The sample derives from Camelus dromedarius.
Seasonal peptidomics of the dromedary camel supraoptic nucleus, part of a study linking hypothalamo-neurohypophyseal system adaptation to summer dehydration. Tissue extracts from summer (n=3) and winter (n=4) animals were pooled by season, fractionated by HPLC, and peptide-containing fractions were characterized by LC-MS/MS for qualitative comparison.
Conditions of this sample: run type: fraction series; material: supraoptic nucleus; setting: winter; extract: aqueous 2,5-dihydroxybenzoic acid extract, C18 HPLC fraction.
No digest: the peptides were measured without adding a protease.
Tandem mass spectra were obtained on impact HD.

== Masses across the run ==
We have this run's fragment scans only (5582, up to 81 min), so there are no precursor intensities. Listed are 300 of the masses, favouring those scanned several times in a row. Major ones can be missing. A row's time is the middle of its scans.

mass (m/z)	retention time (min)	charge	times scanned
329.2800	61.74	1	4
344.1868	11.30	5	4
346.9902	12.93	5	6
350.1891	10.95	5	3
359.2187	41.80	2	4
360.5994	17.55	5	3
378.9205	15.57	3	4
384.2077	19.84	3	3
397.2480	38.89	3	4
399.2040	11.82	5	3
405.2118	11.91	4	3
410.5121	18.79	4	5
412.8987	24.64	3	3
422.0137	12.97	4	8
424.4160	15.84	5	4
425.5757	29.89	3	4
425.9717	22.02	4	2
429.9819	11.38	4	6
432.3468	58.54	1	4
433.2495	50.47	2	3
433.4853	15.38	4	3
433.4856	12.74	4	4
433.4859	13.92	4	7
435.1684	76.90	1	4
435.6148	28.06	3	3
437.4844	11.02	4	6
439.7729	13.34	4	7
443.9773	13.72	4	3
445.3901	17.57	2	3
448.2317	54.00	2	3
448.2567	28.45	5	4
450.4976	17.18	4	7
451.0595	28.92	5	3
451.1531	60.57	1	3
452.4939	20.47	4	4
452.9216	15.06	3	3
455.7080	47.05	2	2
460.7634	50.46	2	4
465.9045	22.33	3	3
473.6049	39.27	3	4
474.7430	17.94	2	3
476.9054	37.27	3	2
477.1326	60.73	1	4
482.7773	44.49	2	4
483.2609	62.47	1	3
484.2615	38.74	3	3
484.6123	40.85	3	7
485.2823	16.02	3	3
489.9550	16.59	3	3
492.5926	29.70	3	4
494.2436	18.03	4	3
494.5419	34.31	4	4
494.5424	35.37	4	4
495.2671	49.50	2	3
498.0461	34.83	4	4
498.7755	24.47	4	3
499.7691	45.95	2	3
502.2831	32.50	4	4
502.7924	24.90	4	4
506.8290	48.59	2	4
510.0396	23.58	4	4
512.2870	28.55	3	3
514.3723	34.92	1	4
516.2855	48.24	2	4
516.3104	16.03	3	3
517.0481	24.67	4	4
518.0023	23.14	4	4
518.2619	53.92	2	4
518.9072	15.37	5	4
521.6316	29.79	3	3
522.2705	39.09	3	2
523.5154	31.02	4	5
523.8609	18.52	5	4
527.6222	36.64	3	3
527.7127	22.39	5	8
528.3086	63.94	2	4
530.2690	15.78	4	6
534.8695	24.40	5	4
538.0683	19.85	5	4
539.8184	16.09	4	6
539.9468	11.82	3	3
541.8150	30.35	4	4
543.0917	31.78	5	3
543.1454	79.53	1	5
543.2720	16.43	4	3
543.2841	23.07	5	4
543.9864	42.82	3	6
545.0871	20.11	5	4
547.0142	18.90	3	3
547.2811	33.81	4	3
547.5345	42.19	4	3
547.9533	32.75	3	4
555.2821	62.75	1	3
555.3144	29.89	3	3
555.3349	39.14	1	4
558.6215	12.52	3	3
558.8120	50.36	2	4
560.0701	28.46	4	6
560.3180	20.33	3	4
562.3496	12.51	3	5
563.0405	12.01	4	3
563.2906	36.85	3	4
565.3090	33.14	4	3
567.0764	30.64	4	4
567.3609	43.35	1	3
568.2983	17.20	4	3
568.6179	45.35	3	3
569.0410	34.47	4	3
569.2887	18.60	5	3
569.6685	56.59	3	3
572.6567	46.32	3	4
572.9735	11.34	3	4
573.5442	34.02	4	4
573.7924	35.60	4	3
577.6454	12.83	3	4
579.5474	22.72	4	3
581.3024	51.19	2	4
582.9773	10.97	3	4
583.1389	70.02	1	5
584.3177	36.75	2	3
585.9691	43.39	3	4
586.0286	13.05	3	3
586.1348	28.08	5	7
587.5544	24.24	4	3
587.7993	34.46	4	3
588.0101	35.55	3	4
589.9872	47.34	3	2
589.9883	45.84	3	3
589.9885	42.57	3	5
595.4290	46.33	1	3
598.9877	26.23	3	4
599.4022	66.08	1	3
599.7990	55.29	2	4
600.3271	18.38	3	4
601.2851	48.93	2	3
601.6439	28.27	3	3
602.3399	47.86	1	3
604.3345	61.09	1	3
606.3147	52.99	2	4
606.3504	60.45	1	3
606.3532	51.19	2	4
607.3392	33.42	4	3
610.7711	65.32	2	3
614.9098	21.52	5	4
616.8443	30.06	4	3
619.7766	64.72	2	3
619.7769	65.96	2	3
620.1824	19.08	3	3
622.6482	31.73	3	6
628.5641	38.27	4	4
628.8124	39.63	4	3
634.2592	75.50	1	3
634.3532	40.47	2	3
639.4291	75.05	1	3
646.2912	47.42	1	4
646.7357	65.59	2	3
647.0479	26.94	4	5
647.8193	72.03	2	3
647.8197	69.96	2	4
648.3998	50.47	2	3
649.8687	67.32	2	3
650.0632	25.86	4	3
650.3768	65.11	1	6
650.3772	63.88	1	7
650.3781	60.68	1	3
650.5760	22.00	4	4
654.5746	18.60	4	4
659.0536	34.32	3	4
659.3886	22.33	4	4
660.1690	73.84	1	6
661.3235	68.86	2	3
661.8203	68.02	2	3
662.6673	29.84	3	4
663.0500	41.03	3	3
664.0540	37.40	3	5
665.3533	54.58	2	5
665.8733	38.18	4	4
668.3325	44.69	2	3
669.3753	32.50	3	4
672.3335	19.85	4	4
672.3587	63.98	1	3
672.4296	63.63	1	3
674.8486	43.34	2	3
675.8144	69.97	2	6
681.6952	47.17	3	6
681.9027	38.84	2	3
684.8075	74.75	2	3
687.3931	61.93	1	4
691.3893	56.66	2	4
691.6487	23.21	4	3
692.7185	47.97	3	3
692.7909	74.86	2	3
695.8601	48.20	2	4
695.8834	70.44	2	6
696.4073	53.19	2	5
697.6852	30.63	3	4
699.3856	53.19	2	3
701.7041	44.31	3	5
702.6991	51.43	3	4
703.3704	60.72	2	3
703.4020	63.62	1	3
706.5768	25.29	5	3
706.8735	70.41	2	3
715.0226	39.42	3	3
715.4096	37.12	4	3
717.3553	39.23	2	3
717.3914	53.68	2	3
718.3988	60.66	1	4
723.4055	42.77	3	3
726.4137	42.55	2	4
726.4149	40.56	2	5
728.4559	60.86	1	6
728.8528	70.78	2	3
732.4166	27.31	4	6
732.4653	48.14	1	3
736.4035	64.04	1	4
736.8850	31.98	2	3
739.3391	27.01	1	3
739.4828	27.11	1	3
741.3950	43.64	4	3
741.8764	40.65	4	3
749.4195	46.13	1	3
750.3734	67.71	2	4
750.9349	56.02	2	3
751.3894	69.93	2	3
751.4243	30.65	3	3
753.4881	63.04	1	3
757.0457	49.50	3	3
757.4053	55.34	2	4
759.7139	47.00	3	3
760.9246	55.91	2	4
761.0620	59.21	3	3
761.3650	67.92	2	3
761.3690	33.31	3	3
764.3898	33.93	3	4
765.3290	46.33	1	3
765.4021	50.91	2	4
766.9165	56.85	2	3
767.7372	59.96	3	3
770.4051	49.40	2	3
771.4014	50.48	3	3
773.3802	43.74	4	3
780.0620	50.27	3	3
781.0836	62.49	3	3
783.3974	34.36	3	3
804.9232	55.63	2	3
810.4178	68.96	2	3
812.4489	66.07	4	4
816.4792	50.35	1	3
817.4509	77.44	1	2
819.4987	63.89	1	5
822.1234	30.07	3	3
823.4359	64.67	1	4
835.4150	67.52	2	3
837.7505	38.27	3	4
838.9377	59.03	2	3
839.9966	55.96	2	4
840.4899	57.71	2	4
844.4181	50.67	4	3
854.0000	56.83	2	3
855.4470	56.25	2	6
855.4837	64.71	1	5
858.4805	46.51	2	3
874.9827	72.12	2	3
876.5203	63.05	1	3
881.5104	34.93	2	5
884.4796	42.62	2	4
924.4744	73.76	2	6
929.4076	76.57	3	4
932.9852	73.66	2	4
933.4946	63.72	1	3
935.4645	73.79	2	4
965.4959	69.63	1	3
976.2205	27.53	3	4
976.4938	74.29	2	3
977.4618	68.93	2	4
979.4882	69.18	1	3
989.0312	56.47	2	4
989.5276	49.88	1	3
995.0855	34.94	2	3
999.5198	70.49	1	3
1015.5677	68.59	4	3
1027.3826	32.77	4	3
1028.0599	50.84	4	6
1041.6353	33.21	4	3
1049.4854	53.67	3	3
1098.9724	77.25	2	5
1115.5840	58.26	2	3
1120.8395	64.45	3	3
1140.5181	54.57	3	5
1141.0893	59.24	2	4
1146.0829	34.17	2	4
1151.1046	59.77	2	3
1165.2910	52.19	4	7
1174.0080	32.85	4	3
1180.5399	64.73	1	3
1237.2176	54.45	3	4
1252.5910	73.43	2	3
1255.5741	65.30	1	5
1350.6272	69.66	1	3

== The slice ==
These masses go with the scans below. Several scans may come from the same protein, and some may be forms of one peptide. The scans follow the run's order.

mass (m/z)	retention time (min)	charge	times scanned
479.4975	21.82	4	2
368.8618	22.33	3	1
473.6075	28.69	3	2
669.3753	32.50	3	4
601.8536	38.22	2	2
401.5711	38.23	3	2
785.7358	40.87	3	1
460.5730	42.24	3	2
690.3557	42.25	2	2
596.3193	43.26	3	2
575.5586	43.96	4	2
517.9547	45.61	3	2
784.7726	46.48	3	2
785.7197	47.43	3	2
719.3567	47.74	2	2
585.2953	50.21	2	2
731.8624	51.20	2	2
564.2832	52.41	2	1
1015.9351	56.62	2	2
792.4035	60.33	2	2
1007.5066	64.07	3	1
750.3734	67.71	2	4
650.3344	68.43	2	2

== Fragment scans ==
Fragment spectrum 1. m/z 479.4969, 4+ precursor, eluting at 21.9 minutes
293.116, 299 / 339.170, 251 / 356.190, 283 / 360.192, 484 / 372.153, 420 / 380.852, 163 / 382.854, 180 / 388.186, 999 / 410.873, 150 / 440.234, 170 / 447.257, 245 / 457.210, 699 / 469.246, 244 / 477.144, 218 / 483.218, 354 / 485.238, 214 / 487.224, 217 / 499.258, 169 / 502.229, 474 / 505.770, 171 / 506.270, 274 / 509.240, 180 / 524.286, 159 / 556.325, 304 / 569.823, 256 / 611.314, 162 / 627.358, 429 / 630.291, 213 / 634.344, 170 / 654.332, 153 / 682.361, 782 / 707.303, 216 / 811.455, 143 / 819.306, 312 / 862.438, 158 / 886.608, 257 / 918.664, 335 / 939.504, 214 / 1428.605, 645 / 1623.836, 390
Suggested sequence: EYLNQEKAEKGREHIA [90%]
Source protein: Secretogranin-2 (Cadr_000007419, A0A5N4E709)
Peak identities:
469.246 → y4
682.361 → y6 +GR
939.504 → y8 +EK
505.770 → y9^2 +A
569.823 → y10^2 +K
634.344 → y11^2 +E
293.116 → b2 +EY
388.186 → b3-H2O
502.229 → b4-H2O
630.291 → b5-H2O
372.153 → int. NQE
485.238 → int. LNQE

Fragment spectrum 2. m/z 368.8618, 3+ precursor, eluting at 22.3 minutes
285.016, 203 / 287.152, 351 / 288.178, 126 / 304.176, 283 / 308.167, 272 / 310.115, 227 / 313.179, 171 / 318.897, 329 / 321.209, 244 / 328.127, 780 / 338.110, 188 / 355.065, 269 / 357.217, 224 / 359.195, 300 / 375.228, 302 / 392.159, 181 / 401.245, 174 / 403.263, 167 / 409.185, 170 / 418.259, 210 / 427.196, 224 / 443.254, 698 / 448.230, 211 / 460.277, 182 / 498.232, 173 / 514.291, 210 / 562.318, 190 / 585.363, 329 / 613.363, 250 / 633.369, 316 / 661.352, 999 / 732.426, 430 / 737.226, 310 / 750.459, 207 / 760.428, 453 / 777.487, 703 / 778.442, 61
Suggested sequence: FRRFAVHGD [95%]
Source protein: Tubulin polymerization-promoting protein (Cadr_000003860, A0A5N4EBN2)
Peak identities:
328.127 → y3 +HGD
427.196 → y4 +V
498.232 → y5 +A
304.176 → b2 +FR
460.277 → b3 +R
310.115 → y3-H2O
409.185 → y4-H2O
287.152 → b2-NH3
443.254 → b3-NH3
661.352 → b5-NH3
760.428 → b6-NH3

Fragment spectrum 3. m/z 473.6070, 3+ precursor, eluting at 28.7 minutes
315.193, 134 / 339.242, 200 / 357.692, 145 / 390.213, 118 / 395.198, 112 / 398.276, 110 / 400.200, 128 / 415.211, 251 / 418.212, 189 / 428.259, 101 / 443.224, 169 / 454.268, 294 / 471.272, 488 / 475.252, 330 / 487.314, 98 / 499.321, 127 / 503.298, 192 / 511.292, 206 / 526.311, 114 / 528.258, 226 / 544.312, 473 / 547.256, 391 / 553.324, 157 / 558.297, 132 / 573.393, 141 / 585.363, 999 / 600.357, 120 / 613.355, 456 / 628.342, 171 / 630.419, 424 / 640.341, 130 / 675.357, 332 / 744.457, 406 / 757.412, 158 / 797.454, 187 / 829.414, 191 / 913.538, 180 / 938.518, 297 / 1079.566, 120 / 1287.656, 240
Suggested sequence: MSKAEKNGVKITL [90%]
Source protein: Phosphoglycerate kinase (Cadr_000003108, A0A5N4C286)
Peak identities:
573.393 → y5
630.419 → y6 +G
744.457 → y7 +N
418.212 → b4
547.256 → b5 +E
675.357 → b6 +K
395.198 → b7^2 +N
400.200 → b4-H2O
398.276 → int. GVKI
443.224 → int. AEKN

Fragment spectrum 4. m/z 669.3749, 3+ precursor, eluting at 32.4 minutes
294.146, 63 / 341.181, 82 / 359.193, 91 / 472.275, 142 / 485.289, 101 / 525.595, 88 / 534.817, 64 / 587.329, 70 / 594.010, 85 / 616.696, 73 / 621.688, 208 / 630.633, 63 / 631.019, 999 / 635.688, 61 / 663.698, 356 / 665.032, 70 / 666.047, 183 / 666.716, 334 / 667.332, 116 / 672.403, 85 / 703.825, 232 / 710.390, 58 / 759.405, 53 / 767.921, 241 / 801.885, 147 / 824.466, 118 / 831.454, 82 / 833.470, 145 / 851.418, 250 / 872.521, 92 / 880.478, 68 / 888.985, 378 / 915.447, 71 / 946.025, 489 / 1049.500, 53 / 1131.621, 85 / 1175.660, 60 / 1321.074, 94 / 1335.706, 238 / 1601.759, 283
Suggested sequence: TKELPSGKKYLRYTPQP [90%]
Source protein: Peroxiredoxin-6 (Cadr_000024370, A0A5N4CNM0)
Peak identities:
341.181 → y3 +PQP
767.921 → y13^2
824.466 → y14^2 +L
888.985 → y15^2 +E
635.688 → y16^3 +K
359.193 → b3 +TKE
472.275 → b4 +L
485.289 → b9^2
833.470 → b14^2
946.025 → b16^2 +PQ
710.390 → y12-H2O^2
759.405 → y13-NH3^2
880.478 → y15-NH3^2
663.698 → prec-NH3^3

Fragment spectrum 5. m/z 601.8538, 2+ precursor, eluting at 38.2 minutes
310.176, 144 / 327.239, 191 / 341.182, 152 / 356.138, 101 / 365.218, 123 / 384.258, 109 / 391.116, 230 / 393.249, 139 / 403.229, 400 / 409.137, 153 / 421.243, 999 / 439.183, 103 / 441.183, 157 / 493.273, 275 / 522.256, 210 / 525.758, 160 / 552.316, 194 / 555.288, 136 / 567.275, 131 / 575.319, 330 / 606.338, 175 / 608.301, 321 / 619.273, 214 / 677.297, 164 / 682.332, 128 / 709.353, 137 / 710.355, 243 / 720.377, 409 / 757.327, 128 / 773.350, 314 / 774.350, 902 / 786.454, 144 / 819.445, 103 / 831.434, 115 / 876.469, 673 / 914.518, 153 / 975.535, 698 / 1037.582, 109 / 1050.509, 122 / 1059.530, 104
Suggested sequence: VKVGVNGFGRIG [99%]
Source protein: Glyceraldehyde-3-phosphate dehydrogenase (Cadr_000015178, A0A5N4DNN6)
Peak identities:
606.338 → y6
720.377 → y7 +N
819.445 → y8 +V
876.469 → y9 +G
975.535 → y10 +V
552.316 → y11^2 +K
327.239 → b3 +VKV
384.258 → b4 +G

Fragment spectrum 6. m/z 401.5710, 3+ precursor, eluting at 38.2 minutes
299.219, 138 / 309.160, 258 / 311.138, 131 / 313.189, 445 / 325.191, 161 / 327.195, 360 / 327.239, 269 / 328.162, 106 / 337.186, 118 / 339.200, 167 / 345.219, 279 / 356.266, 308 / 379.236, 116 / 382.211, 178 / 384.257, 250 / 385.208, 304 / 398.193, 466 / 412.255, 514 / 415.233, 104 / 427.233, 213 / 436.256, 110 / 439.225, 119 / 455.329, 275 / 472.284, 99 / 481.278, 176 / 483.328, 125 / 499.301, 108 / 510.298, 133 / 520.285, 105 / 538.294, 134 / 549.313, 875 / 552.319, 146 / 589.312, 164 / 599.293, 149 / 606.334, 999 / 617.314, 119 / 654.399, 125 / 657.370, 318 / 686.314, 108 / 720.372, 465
Same neutral mass as scan 5, in a different charge state and at about the same time. Shared peaks include scan 5's b3, b4, y6, y7 and y11^2.
Suggested sequence: VKVGVNGFGRIG [99%]
Source protein: Glyceraldehyde-3-phosphate dehydrogenase (Cadr_000015178, A0A5N4DNN6)
Peak identities:
345.219 → y3 +RIG
549.313 → y5 +FG
606.334 → y6 +G
720.372 → y7 +N
552.319 → y11^2
327.239 → b3 +VKV
384.257 → b4 +G
483.328 → b5 +V
654.399 → b7 +NG
589.312 → y6-NH3
356.266 → a4
328.162 → int. GVNG

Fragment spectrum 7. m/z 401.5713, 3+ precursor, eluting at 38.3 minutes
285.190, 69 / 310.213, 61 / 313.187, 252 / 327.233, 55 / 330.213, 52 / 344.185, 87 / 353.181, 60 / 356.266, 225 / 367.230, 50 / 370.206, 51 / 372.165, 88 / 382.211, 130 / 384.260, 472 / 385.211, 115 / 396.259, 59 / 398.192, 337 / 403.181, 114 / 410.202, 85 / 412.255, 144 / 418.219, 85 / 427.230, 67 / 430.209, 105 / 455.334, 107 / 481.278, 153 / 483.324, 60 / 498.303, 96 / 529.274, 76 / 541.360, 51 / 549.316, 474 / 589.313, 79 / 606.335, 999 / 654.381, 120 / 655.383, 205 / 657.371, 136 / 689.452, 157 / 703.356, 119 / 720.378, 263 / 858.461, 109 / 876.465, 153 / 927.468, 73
The same precursor as scan 6 and at about the same time. The peaks in common include that scan's b3, b4, b5, y5, y6 and y7.
Suggested sequence: VKVGVNGFGRIG [90%]
Source protein: Glyceraldehyde-3-phosphate dehydrogenase (Cadr_000015178, A0A5N4DNN6)
Peak identities:
549.316 → y5
606.335 → y6 +G
720.378 → y7 +N
876.465 → y9 +GV
327.233 → b3 +VKV
384.260 → b4 +G
483.324 → b5 +V
654.381 → b7 +NG
589.313 → y6-NH3
703.356 → y7-NH3
310.213 → b3-NH3
367.230 → b4-NH3
356.266 → a4
455.334 → a5
285.190 → int. KVG
370.206 → int. VGVN
418.219 → int. GFGR

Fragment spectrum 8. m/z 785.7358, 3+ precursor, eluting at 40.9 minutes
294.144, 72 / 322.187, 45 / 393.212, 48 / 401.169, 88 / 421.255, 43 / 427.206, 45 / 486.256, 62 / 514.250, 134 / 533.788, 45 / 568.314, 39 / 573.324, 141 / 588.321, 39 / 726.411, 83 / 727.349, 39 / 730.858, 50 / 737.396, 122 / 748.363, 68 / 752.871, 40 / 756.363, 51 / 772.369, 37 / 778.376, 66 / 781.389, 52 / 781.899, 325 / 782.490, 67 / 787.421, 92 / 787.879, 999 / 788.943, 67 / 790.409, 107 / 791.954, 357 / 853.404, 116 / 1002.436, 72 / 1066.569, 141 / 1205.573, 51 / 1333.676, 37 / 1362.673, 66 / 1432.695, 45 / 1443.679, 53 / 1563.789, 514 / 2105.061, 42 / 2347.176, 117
Suggested sequence: IHAVANNQDKLEFEDGSVLKQ [60%]; or other [40%]
Source protein: Ubiquitin carboxyl-terminal hydrolase (Cadr_000002128, A0A5N4EGQ9), if the peptide is right
Peak identities:
2105.061 → y19
322.187 → b3 +IHA
421.255 → b4 +V
1333.676 → b12
588.321 → b6-H2O

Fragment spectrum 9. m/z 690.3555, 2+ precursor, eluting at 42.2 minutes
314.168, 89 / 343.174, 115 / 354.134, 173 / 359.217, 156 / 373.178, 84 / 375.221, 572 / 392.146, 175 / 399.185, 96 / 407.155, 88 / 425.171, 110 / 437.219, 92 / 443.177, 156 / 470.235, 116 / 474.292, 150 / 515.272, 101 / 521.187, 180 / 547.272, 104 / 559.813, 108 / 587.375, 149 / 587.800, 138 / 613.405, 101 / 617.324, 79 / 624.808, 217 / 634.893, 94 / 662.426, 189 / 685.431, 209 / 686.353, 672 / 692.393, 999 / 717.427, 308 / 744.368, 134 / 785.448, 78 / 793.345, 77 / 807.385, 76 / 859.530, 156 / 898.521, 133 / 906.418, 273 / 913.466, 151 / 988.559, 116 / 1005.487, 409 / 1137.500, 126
Suggested sequence: FDEEGSKIVKDL [99%]
Source protein: Phosphoglycerate kinase (Cadr_000003108, A0A5N4C286)
Peak identities:
375.221 → y3 +KDL
474.292 → y4 +V
587.375 → y5 +I
859.530 → y8 +GSK
988.559 → y9 +E
392.146 → b3 +FDE
521.187 → b4 +E
906.418 → b8
1005.487 → b9 +V
624.808 → b11^2 +KD

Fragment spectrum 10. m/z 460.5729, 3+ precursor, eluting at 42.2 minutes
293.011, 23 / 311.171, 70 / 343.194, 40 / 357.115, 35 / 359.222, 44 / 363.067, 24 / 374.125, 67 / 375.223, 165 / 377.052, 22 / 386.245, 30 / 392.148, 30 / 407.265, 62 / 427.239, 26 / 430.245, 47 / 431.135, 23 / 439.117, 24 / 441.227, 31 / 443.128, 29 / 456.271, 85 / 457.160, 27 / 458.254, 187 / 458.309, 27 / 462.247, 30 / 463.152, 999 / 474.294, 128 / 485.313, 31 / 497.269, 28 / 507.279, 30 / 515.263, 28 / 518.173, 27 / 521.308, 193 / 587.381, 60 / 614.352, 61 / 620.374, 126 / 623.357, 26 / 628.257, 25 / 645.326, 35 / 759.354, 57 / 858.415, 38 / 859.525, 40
The same neutral mass as scan 9, at another charge and at about the same time. Recurring here: that scan's b3, y3, y4, y5 and y8.
Suggested sequence: FDEEGSKIVKDL [90%]
Source protein: Phosphoglycerate kinase (Cadr_000003108, A0A5N4C286)
Peak identities:
375.223 → y3 +KDL
474.294 → y4 +V
587.381 → y5 +I
859.525 → y8 +GSK
392.148 → b3 +FDE

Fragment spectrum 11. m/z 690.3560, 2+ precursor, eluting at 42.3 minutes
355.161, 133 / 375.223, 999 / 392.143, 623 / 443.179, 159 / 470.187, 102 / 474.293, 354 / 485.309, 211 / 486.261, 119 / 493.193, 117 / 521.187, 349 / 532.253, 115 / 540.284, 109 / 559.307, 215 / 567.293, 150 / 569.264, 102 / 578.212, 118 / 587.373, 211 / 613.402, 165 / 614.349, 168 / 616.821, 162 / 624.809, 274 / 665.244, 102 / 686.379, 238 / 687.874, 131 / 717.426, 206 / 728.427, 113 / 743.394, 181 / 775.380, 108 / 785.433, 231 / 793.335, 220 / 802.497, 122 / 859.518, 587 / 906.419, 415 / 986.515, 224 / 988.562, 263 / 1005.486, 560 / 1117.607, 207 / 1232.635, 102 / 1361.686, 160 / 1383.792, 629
Same neutral mass as scan 10, at another charge and at about the same time. The peaks in common include scan 10's b3, y3, y4, y5 and y8.
Suggested sequence: FDEEGSKIVKDL [99%]
Source protein: Phosphoglycerate kinase (Cadr_000003108, A0A5N4C286)
Peak identities:
375.223 → y3 +KDL
474.293 → y4 +V
587.373 → y5 +I
802.497 → y7 +SK
859.518 → y8 +G
988.562 → y9 +E
1117.607 → y10 +E
559.307 → y10^2
1232.635 → y11 +D
616.821 → y11^2
392.143 → b3 +FDE
521.187 → b4 +E
578.212 → b5 +G
665.244 → b6 +S
793.335 → b7 +K
906.419 → b8 +I
1005.486 → b9 +V
567.293 → b10^2 +K
624.809 → b11^2 +D
493.193 → a4

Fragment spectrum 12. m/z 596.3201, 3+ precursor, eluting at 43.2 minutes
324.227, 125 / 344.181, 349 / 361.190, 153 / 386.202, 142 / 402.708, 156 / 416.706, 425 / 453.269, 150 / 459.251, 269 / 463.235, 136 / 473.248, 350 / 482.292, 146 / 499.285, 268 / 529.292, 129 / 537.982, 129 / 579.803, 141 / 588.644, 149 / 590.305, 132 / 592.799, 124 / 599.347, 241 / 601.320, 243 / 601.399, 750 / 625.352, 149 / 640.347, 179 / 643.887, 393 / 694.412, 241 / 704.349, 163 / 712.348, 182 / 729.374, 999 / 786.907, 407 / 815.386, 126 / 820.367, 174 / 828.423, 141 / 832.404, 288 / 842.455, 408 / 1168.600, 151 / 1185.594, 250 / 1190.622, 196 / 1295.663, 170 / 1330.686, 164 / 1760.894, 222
Suggested sequence: ASFQRNQLLQKEPDL [99%]
Source protein: Secretogranin-2 (Cadr_000007419, A0A5N4E709)
Peak identities:
344.181 → y3 +PDL
601.320 → y5 +KE
729.374 → y6 +Q
842.455 → y7 +L
590.305 → b5
704.349 → b6 +N
832.404 → b7 +Q
416.706 → b7^2
473.248 → b8^2 +L
828.423 → b14^2
712.348 → y6-NH3
815.386 → b7-NH3
1168.600 → b10-H2O
386.202 → int. QKE
499.285 → int. LQKE

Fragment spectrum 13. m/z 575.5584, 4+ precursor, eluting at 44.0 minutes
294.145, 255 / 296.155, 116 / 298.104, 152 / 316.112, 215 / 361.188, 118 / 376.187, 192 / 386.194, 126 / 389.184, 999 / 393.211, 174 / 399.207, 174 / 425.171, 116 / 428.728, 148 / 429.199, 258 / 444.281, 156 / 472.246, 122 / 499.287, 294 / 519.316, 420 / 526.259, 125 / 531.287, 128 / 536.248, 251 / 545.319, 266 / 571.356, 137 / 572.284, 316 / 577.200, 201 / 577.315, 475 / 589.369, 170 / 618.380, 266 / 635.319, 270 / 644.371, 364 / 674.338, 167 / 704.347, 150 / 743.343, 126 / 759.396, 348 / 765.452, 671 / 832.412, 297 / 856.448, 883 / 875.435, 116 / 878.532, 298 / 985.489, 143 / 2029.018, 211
Suggested sequence: ASFQRNQLLQKEPDLRLEN [90%]
Source protein: Secretogranin-2 (Cadr_000007419, A0A5N4E709)
Peak identities:
531.287 → y4
644.371 → y5 +L
759.396 → y6 +D
856.448 → y7 +P
428.728 → y7^2
985.489 → y8 +E
704.347 → b6
399.207 → int. QRN
499.287 → int. LQKE

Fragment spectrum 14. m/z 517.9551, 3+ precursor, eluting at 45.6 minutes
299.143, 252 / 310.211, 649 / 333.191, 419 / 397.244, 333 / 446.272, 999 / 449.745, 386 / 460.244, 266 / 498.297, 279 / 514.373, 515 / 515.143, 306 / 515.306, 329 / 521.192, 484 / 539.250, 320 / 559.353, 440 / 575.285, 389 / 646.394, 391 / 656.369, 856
Suggested sequence: PVISLSGDHSIIGRT [99%]
Source protein: Superoxide dismutase [Cu-Zn] (SOD1, H6BDU4)
Peak identities:
333.191 → y3 +GRT
446.272 → y4 +I
559.353 → y5 +I
646.394 → y6 +S
449.745 → y8^2 +DH
310.211 → b3 +PVI
397.244 → b4 +S

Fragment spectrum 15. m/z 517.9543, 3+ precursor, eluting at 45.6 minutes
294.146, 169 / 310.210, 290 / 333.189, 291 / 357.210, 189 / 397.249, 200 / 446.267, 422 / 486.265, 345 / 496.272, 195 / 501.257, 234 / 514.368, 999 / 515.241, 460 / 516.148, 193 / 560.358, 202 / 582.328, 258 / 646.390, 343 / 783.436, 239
The same precursor as scan 14 and at about the same time. Recurring here: that scan's b3, b4, y3, y4 and y6.
Suggested sequence: PVISLSGDHSIIGRT [90%]
Source protein: Superoxide dismutase [Cu-Zn] (SOD1, H6BDU4)
Peak identities:
333.189 → y3 +GRT
446.267 → y4 +I
646.390 → y6 +SI
783.436 → y7 +H
310.210 → b3 +PVI
397.249 → b4 +S

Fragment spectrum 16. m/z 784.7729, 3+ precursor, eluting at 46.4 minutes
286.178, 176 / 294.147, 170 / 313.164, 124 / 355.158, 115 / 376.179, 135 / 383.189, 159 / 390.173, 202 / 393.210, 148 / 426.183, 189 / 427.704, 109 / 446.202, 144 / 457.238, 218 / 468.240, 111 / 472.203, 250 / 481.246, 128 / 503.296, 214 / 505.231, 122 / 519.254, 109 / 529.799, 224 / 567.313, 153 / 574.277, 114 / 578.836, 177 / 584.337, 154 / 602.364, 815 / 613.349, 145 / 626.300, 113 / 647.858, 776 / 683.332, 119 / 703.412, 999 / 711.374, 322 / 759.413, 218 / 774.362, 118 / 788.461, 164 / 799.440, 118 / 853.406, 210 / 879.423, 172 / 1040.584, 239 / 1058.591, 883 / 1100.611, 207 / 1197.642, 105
Suggested sequence: not identified

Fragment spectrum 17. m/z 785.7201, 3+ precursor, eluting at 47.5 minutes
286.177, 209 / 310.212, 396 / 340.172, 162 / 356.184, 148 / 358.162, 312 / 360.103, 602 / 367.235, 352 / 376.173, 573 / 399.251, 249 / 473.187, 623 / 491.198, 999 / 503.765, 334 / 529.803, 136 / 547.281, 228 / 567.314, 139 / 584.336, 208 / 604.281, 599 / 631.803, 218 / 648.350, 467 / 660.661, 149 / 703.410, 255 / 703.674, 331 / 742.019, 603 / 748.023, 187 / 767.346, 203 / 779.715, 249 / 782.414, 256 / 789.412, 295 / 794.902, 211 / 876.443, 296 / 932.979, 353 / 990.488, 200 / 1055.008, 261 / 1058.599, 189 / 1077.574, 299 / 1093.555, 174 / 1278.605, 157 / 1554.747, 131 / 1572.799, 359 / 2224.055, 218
Suggested sequence: LPVGPPKSDDSPNRQYLDEDL [99%]
Source protein: Secretogranin-2 (Cadr_000007419, A0A5N4E709)
Peak identities:
376.173 → y3 +EDL
491.198 → y4 +D
604.281 → y5 +L
767.346 → y6 +Y
631.803 → y10^2
748.023 → y20^3
310.212 → b3 +LPV
367.235 → b4 +G
503.765 → b10^2
1093.555 → b11 +S
547.281 → b11^2
794.902 → b15^2
876.443 → b16^2 +Y
932.979 → b17^2 +L
990.488 → b18^2 +D
1055.008 → b19^2 +E
2224.055 → b20 +D
358.162 → y3-H2O
473.187 → y4-H2O
779.715 → prec-H2O^3
360.103 → int. DED

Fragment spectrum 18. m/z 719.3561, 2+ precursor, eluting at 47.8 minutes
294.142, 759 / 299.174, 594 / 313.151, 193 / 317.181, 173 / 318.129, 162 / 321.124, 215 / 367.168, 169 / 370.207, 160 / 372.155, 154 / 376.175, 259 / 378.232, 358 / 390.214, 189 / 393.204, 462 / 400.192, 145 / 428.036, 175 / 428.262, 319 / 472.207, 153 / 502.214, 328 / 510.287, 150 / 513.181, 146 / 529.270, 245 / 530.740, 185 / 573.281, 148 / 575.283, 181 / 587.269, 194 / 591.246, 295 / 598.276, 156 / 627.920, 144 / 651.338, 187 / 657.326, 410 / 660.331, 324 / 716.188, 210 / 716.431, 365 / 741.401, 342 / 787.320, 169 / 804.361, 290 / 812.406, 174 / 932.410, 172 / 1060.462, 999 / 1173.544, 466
Suggested sequence: GLKEM[Oxidation]DNAGQLVF [90%]
Source protein: Palmitoyl-protein thioesterase 1 (Cadr_000013713, A0A5N4DAU0)
Peak identities:
378.232 → y3 +LVF
575.283 → b5
804.361 → b7 +DN
932.410 → b9 +AG
1060.462 → b10 +Q
530.740 → b10^2
1173.544 → b11 +L
787.320 → b7-NH3
370.207 → int. AGQL

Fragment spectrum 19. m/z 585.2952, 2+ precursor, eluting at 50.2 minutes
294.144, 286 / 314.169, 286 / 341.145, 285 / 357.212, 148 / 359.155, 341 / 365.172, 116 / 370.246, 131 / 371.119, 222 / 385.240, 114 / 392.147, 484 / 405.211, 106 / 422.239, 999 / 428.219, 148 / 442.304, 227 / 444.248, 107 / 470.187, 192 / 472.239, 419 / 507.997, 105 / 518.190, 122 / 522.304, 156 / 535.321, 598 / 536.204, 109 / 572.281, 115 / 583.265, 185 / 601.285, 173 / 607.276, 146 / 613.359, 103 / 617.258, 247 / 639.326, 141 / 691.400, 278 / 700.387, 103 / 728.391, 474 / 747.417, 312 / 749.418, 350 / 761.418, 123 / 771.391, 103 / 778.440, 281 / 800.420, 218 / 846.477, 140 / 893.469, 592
Suggested sequence: FEDGSVLKQF [99%]
Source protein: Ubiquitin carboxyl-terminal hydrolase (Cadr_000002128, A0A5N4EGQ9)
Peak identities:
294.144 → y2 +QF
422.239 → y3 +K
535.321 → y4 +L
778.440 → y7 +GSV
893.469 → y8 +D
392.147 → b3 +FED
536.204 → b5 +GS
405.211 → y3-NH3
761.418 → y7-NH3
518.190 → b5-H2O
617.258 → b6-H2O
357.212 → int. GSVL
359.155 → int. DGSV
370.246 → int. LKQ

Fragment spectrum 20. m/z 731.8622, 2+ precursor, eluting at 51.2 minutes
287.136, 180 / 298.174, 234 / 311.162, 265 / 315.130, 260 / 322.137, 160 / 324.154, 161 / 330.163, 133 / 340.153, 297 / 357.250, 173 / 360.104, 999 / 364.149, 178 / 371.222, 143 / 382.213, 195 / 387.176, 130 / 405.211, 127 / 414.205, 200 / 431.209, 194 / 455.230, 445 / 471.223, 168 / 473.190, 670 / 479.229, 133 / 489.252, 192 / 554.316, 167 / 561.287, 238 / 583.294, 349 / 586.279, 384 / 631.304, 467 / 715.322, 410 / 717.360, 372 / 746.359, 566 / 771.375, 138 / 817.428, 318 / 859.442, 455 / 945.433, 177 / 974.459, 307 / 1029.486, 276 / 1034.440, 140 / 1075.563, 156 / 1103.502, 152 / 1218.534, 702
Suggested sequence: SPNRQYLDEDLL [99%]
Source protein: Secretogranin-2 (Cadr_000007419, A0A5N4E709)
Peak identities:
489.252 → y4
717.360 → y6 +LD
455.230 → b4
583.294 → b5 +Q
746.359 → b6 +Y
859.442 → b7 +L
974.459 → b8 +D
1103.502 → b9 +E
1218.534 → b10 +D
586.279 → y5-H2O
631.304 → y10-NH3^2
479.229 → b8-NH3^2
360.104 → int. DED
405.211 → int. QYL

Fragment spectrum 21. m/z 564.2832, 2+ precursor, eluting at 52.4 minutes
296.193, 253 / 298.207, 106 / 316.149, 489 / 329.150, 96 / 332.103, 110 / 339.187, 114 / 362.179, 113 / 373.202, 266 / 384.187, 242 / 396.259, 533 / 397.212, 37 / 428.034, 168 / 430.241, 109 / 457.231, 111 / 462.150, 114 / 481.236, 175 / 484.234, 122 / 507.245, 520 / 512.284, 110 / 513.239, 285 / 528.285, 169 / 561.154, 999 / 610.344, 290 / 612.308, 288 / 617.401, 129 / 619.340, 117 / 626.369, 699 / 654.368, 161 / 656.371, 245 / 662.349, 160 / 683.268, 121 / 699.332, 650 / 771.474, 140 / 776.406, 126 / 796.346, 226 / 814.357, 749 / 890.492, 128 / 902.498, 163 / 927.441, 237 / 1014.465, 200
Suggested sequence: LSIDSVEDHL [99%]
Source protein: Peroxiredoxin-6 (Cadr_000024370, A0A5N4CNM0)
Peak identities:
384.187 → y3 +DHL
513.239 → y4 +E
612.308 → y5 +V
699.332 → y6 +S
814.357 → y7 +D
927.441 → y8 +I
1014.465 → y9 +S
796.346 → y7-H2O
296.193 → b3-H2O
316.149 → int. SID

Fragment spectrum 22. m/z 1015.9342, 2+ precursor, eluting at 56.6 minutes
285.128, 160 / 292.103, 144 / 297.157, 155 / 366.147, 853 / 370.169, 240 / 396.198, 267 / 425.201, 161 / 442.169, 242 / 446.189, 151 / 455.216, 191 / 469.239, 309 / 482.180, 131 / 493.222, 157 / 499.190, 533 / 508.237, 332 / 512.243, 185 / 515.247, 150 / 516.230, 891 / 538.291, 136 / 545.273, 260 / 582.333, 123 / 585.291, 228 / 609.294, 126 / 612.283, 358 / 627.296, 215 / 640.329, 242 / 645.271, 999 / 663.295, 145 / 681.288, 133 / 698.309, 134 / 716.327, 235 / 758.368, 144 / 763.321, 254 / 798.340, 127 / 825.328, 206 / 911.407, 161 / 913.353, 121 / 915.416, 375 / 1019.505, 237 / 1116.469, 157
Suggested sequence: PSSSSSYESGFPTGDHELF [60%]; or other [40%]
Source protein: Protein lifeguard 2 (Cadr_000016870, A0A5N4DGW6), if the peptide is right
Peak identities:
545.273 → y4
915.416 → y8
446.189 → b5
825.328 → b8 +SYE

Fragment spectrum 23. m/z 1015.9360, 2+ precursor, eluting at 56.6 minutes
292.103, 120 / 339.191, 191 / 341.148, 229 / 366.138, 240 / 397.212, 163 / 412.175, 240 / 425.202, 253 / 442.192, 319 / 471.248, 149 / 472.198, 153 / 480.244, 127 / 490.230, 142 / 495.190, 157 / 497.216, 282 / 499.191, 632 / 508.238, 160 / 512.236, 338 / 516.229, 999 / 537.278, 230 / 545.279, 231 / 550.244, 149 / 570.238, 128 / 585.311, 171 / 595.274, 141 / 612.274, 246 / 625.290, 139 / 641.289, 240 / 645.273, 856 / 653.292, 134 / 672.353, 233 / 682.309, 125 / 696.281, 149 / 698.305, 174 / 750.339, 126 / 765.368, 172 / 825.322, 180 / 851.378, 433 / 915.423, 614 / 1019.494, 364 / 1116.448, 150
Suggested sequence: PSSSSSYESGFPTGDHELF [60%]; or other [40%]
Source protein: Protein lifeguard 2 (Cadr_000016870, A0A5N4DGW6), if the peptide is right
Peak identities:
545.279 → y4
915.423 → y8
696.281 → b7
825.322 → b8 +E
1116.448 → b11 +SGF
341.148 → b4-H2O

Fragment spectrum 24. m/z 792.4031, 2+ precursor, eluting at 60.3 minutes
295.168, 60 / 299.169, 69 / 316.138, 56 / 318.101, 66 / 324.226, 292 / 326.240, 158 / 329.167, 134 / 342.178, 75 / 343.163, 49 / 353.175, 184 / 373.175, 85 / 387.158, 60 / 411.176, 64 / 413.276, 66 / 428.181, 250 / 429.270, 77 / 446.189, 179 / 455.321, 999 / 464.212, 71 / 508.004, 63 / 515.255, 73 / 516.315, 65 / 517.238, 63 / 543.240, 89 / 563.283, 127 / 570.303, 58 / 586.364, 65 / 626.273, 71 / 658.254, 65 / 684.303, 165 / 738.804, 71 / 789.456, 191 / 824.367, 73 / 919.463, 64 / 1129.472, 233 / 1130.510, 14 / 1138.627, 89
Suggested sequence: DDSKPPPSSSMPLIL [90%]
Source protein: Dystroglycan 1 (Cadr_000020343, A0A5N4CYC1)
Peak identities:
455.321 → y4
586.364 → y5 +M
1138.627 → y11
446.189 → b4
543.240 → b5 +P
824.367 → b8 +PPS
1129.472 → b11 +SSM
428.181 → b4-H2O
324.226 → int. PLI

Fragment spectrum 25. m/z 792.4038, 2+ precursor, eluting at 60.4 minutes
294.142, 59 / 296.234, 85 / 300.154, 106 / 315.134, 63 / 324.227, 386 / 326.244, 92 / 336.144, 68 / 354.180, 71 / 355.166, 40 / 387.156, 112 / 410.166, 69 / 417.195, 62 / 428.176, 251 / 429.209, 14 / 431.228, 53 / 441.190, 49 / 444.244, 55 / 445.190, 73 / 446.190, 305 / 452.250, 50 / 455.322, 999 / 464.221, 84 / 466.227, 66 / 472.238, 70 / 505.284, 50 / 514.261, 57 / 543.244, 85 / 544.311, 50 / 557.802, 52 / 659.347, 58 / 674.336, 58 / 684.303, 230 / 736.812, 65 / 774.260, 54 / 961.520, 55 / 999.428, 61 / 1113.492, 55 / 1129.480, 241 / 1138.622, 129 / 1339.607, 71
The same precursor as scan 24 and at about the same time. Shared peaks include that scan's b4, b5, b11, y4 and y11.
Suggested sequence: DDSKPPPSSSMPLIL [90%]
Source protein: Dystroglycan 1 (Cadr_000020343, A0A5N4CYC1)
Peak identities:
455.322 → y4
1138.622 → y11
446.190 → b4
543.244 → b5 +P
1129.480 → b11
1339.607 → b13 +PL
428.176 → b4-H2O
324.227 → int. PLI
466.227 → int. PPPSS

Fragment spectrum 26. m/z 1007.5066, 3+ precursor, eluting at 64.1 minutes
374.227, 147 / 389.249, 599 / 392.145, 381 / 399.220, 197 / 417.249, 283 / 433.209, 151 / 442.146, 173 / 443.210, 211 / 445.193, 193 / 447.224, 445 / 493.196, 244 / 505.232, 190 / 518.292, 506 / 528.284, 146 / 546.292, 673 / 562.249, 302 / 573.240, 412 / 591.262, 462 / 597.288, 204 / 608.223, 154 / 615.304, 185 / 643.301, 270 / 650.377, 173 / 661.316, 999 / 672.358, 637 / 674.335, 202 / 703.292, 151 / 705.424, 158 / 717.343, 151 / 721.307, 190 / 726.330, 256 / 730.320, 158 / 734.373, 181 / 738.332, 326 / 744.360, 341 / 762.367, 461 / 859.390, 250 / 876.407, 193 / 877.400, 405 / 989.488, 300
Suggested sequence: not identified

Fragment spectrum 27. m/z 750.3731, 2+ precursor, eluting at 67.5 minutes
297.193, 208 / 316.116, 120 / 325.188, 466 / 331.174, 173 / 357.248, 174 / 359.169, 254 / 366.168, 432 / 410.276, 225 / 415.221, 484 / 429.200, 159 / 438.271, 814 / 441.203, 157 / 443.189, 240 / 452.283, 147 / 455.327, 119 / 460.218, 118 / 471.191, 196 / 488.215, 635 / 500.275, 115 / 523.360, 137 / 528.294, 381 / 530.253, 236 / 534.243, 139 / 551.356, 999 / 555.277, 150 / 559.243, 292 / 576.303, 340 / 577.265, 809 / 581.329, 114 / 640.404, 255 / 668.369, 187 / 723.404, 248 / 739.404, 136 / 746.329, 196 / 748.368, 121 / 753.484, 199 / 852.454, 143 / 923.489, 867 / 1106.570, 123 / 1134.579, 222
Suggested sequence: PGGLLLGDEAPNFEA [99%]
Source protein: Peroxiredoxin-6 (Cadr_000024370, A0A5N4CNM0)
Peak identities:
366.168 → y3 +FEA
577.265 → y5 +PN
325.188 → b4
438.271 → b5 +L
551.356 → b6 +L
723.404 → b8 +GD
852.454 → b9 +E
923.489 → b10 +A
1134.579 → b12 +PN
559.243 → y5-H2O
297.193 → a4
410.276 → a5
523.360 → a6
316.116 → int. DEA
488.215 → int. PNFE

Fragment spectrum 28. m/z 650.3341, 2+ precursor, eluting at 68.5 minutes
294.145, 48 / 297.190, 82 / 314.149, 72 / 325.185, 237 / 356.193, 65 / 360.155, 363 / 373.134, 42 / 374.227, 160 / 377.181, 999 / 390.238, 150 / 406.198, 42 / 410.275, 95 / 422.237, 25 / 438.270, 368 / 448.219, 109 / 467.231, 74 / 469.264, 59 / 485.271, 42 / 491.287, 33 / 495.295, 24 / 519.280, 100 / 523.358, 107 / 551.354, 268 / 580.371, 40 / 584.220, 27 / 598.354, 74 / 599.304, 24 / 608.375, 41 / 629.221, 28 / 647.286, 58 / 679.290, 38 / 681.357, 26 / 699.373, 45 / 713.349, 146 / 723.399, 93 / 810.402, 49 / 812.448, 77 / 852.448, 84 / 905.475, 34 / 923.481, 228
Relative to scan 27, the neutral mass is about 200.08 Da lighter. Shared peaks include scan 27's b4, b5, b6, b8, b9 and b10. Shifted by that mass: scan 27's y5 to 377.181 (y3 here).
Suggested sequence: PGGLLLGDEAPNF [99%]
Source protein: Peroxiredoxin-6 (Cadr_000024370, A0A5N4CNM0)
Peak identities:
377.181 → y3 +PNF
448.219 → y4 +A
325.185 → b4
438.270 → b5 +L
551.354 → b6 +L
608.375 → b7 +G
723.399 → b8 +D
852.448 → b9 +E
923.481 → b10 +A
360.155 → y3-NH3
905.475 → b10-H2O
297.190 → a4
410.275 → a5
523.358 → a6
373.134 → int. GDEA

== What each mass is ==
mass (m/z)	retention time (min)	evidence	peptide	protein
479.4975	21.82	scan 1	EYLNQEKAEKGREHIA	Secretogranin-2 (A0A5N4E709)
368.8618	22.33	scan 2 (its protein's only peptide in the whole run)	FRRFAVHGD	Tubulin polymerization-promoting protein (A0A5N4EBN2) (rests on one peptide)
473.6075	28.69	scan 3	MSKAEKNGVKITL	Phosphoglycerate kinase (A0A5N4C286)
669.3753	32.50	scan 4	TKELPSGKKYLRYTPQP	Peroxiredoxin-6 (A0A5N4CNM0)
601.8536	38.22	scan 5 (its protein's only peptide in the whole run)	VKVGVNGFGRIG	Glyceraldehyde-3-phosphate dehydrogenase (A0A5N4DNN6) (rests on one peptide)
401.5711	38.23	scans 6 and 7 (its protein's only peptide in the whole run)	VKVGVNGFGRIG	Glyceraldehyde-3-phosphate dehydrogenase (A0A5N4DNN6) (rests on one peptide)
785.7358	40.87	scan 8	IHAVANNQDKLEFEDGSVLKQ (uncertain)	Ubiquitin carboxyl-terminal hydrolase (A0A5N4EGQ9), if the peptide is right
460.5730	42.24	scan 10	FDEEGSKIVKDL	Phosphoglycerate kinase (A0A5N4C286)
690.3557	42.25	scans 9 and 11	FDEEGSKIVKDL	Phosphoglycerate kinase (A0A5N4C286)
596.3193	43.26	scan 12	ASFQRNQLLQKEPDL	Secretogranin-2 (A0A5N4E709)
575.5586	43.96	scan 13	ASFQRNQLLQKEPDLRLEN	Secretogranin-2 (A0A5N4E709)
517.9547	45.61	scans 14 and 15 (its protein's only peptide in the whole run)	PVISLSGDHSIIGRT	SOD1 (rests on one peptide)
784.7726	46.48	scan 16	unknown	-
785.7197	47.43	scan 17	LPVGPPKSDDSPNRQYLDEDL	Secretogranin-2 (A0A5N4E709)
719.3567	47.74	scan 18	GLKEM[Oxidation]DNAGQLVF	Palmitoyl-protein thioesterase 1 (A0A5N4DAU0)
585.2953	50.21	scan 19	FEDGSVLKQF	Ubiquitin carboxyl-terminal hydrolase (A0A5N4EGQ9)
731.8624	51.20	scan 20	SPNRQYLDEDLL	Secretogranin-2 (A0A5N4E709)
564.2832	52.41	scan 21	LSIDSVEDHL	Peroxiredoxin-6 (A0A5N4CNM0)
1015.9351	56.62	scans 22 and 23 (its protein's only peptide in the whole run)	PSSSSSYESGFPTGDHELF (uncertain)	Protein lifeguard 2 (A0A5N4DGW6), if the peptide is right (rests on one peptide)
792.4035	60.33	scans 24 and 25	DDSKPPPSSSMPLIL	Dystroglycan 1 (A0A5N4CYC1)
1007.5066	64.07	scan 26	unknown	-
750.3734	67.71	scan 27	PGGLLLGDEAPNFEA	Peroxiredoxin-6 (A0A5N4CNM0)
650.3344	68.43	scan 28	PGGLLLGDEAPNF	Peroxiredoxin-6 (A0A5N4CNM0)

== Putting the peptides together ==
- Scans 1, 12, 13, 17 and 20: 5 peptides of Secretogranin-2 (Cadr_000007419, A0A5N4E709). These scans cover residues 28-46, 571-592 and 597-612 of its 619 residues.
- Scans 3, 9, 10 and 11: 2 peptides of Phosphoglycerate kinase (Cadr_000003108, A0A5N4C286). These scans cover residues 258-282 of its 417 residues.
- Scans 4, 21, 27 and 28: 4 peptides of Peroxiredoxin-6 (Cadr_000024370, A0A5N4CNM0). These scans cover residues 2-16, 71-80 and 208-224 of its 224 residues.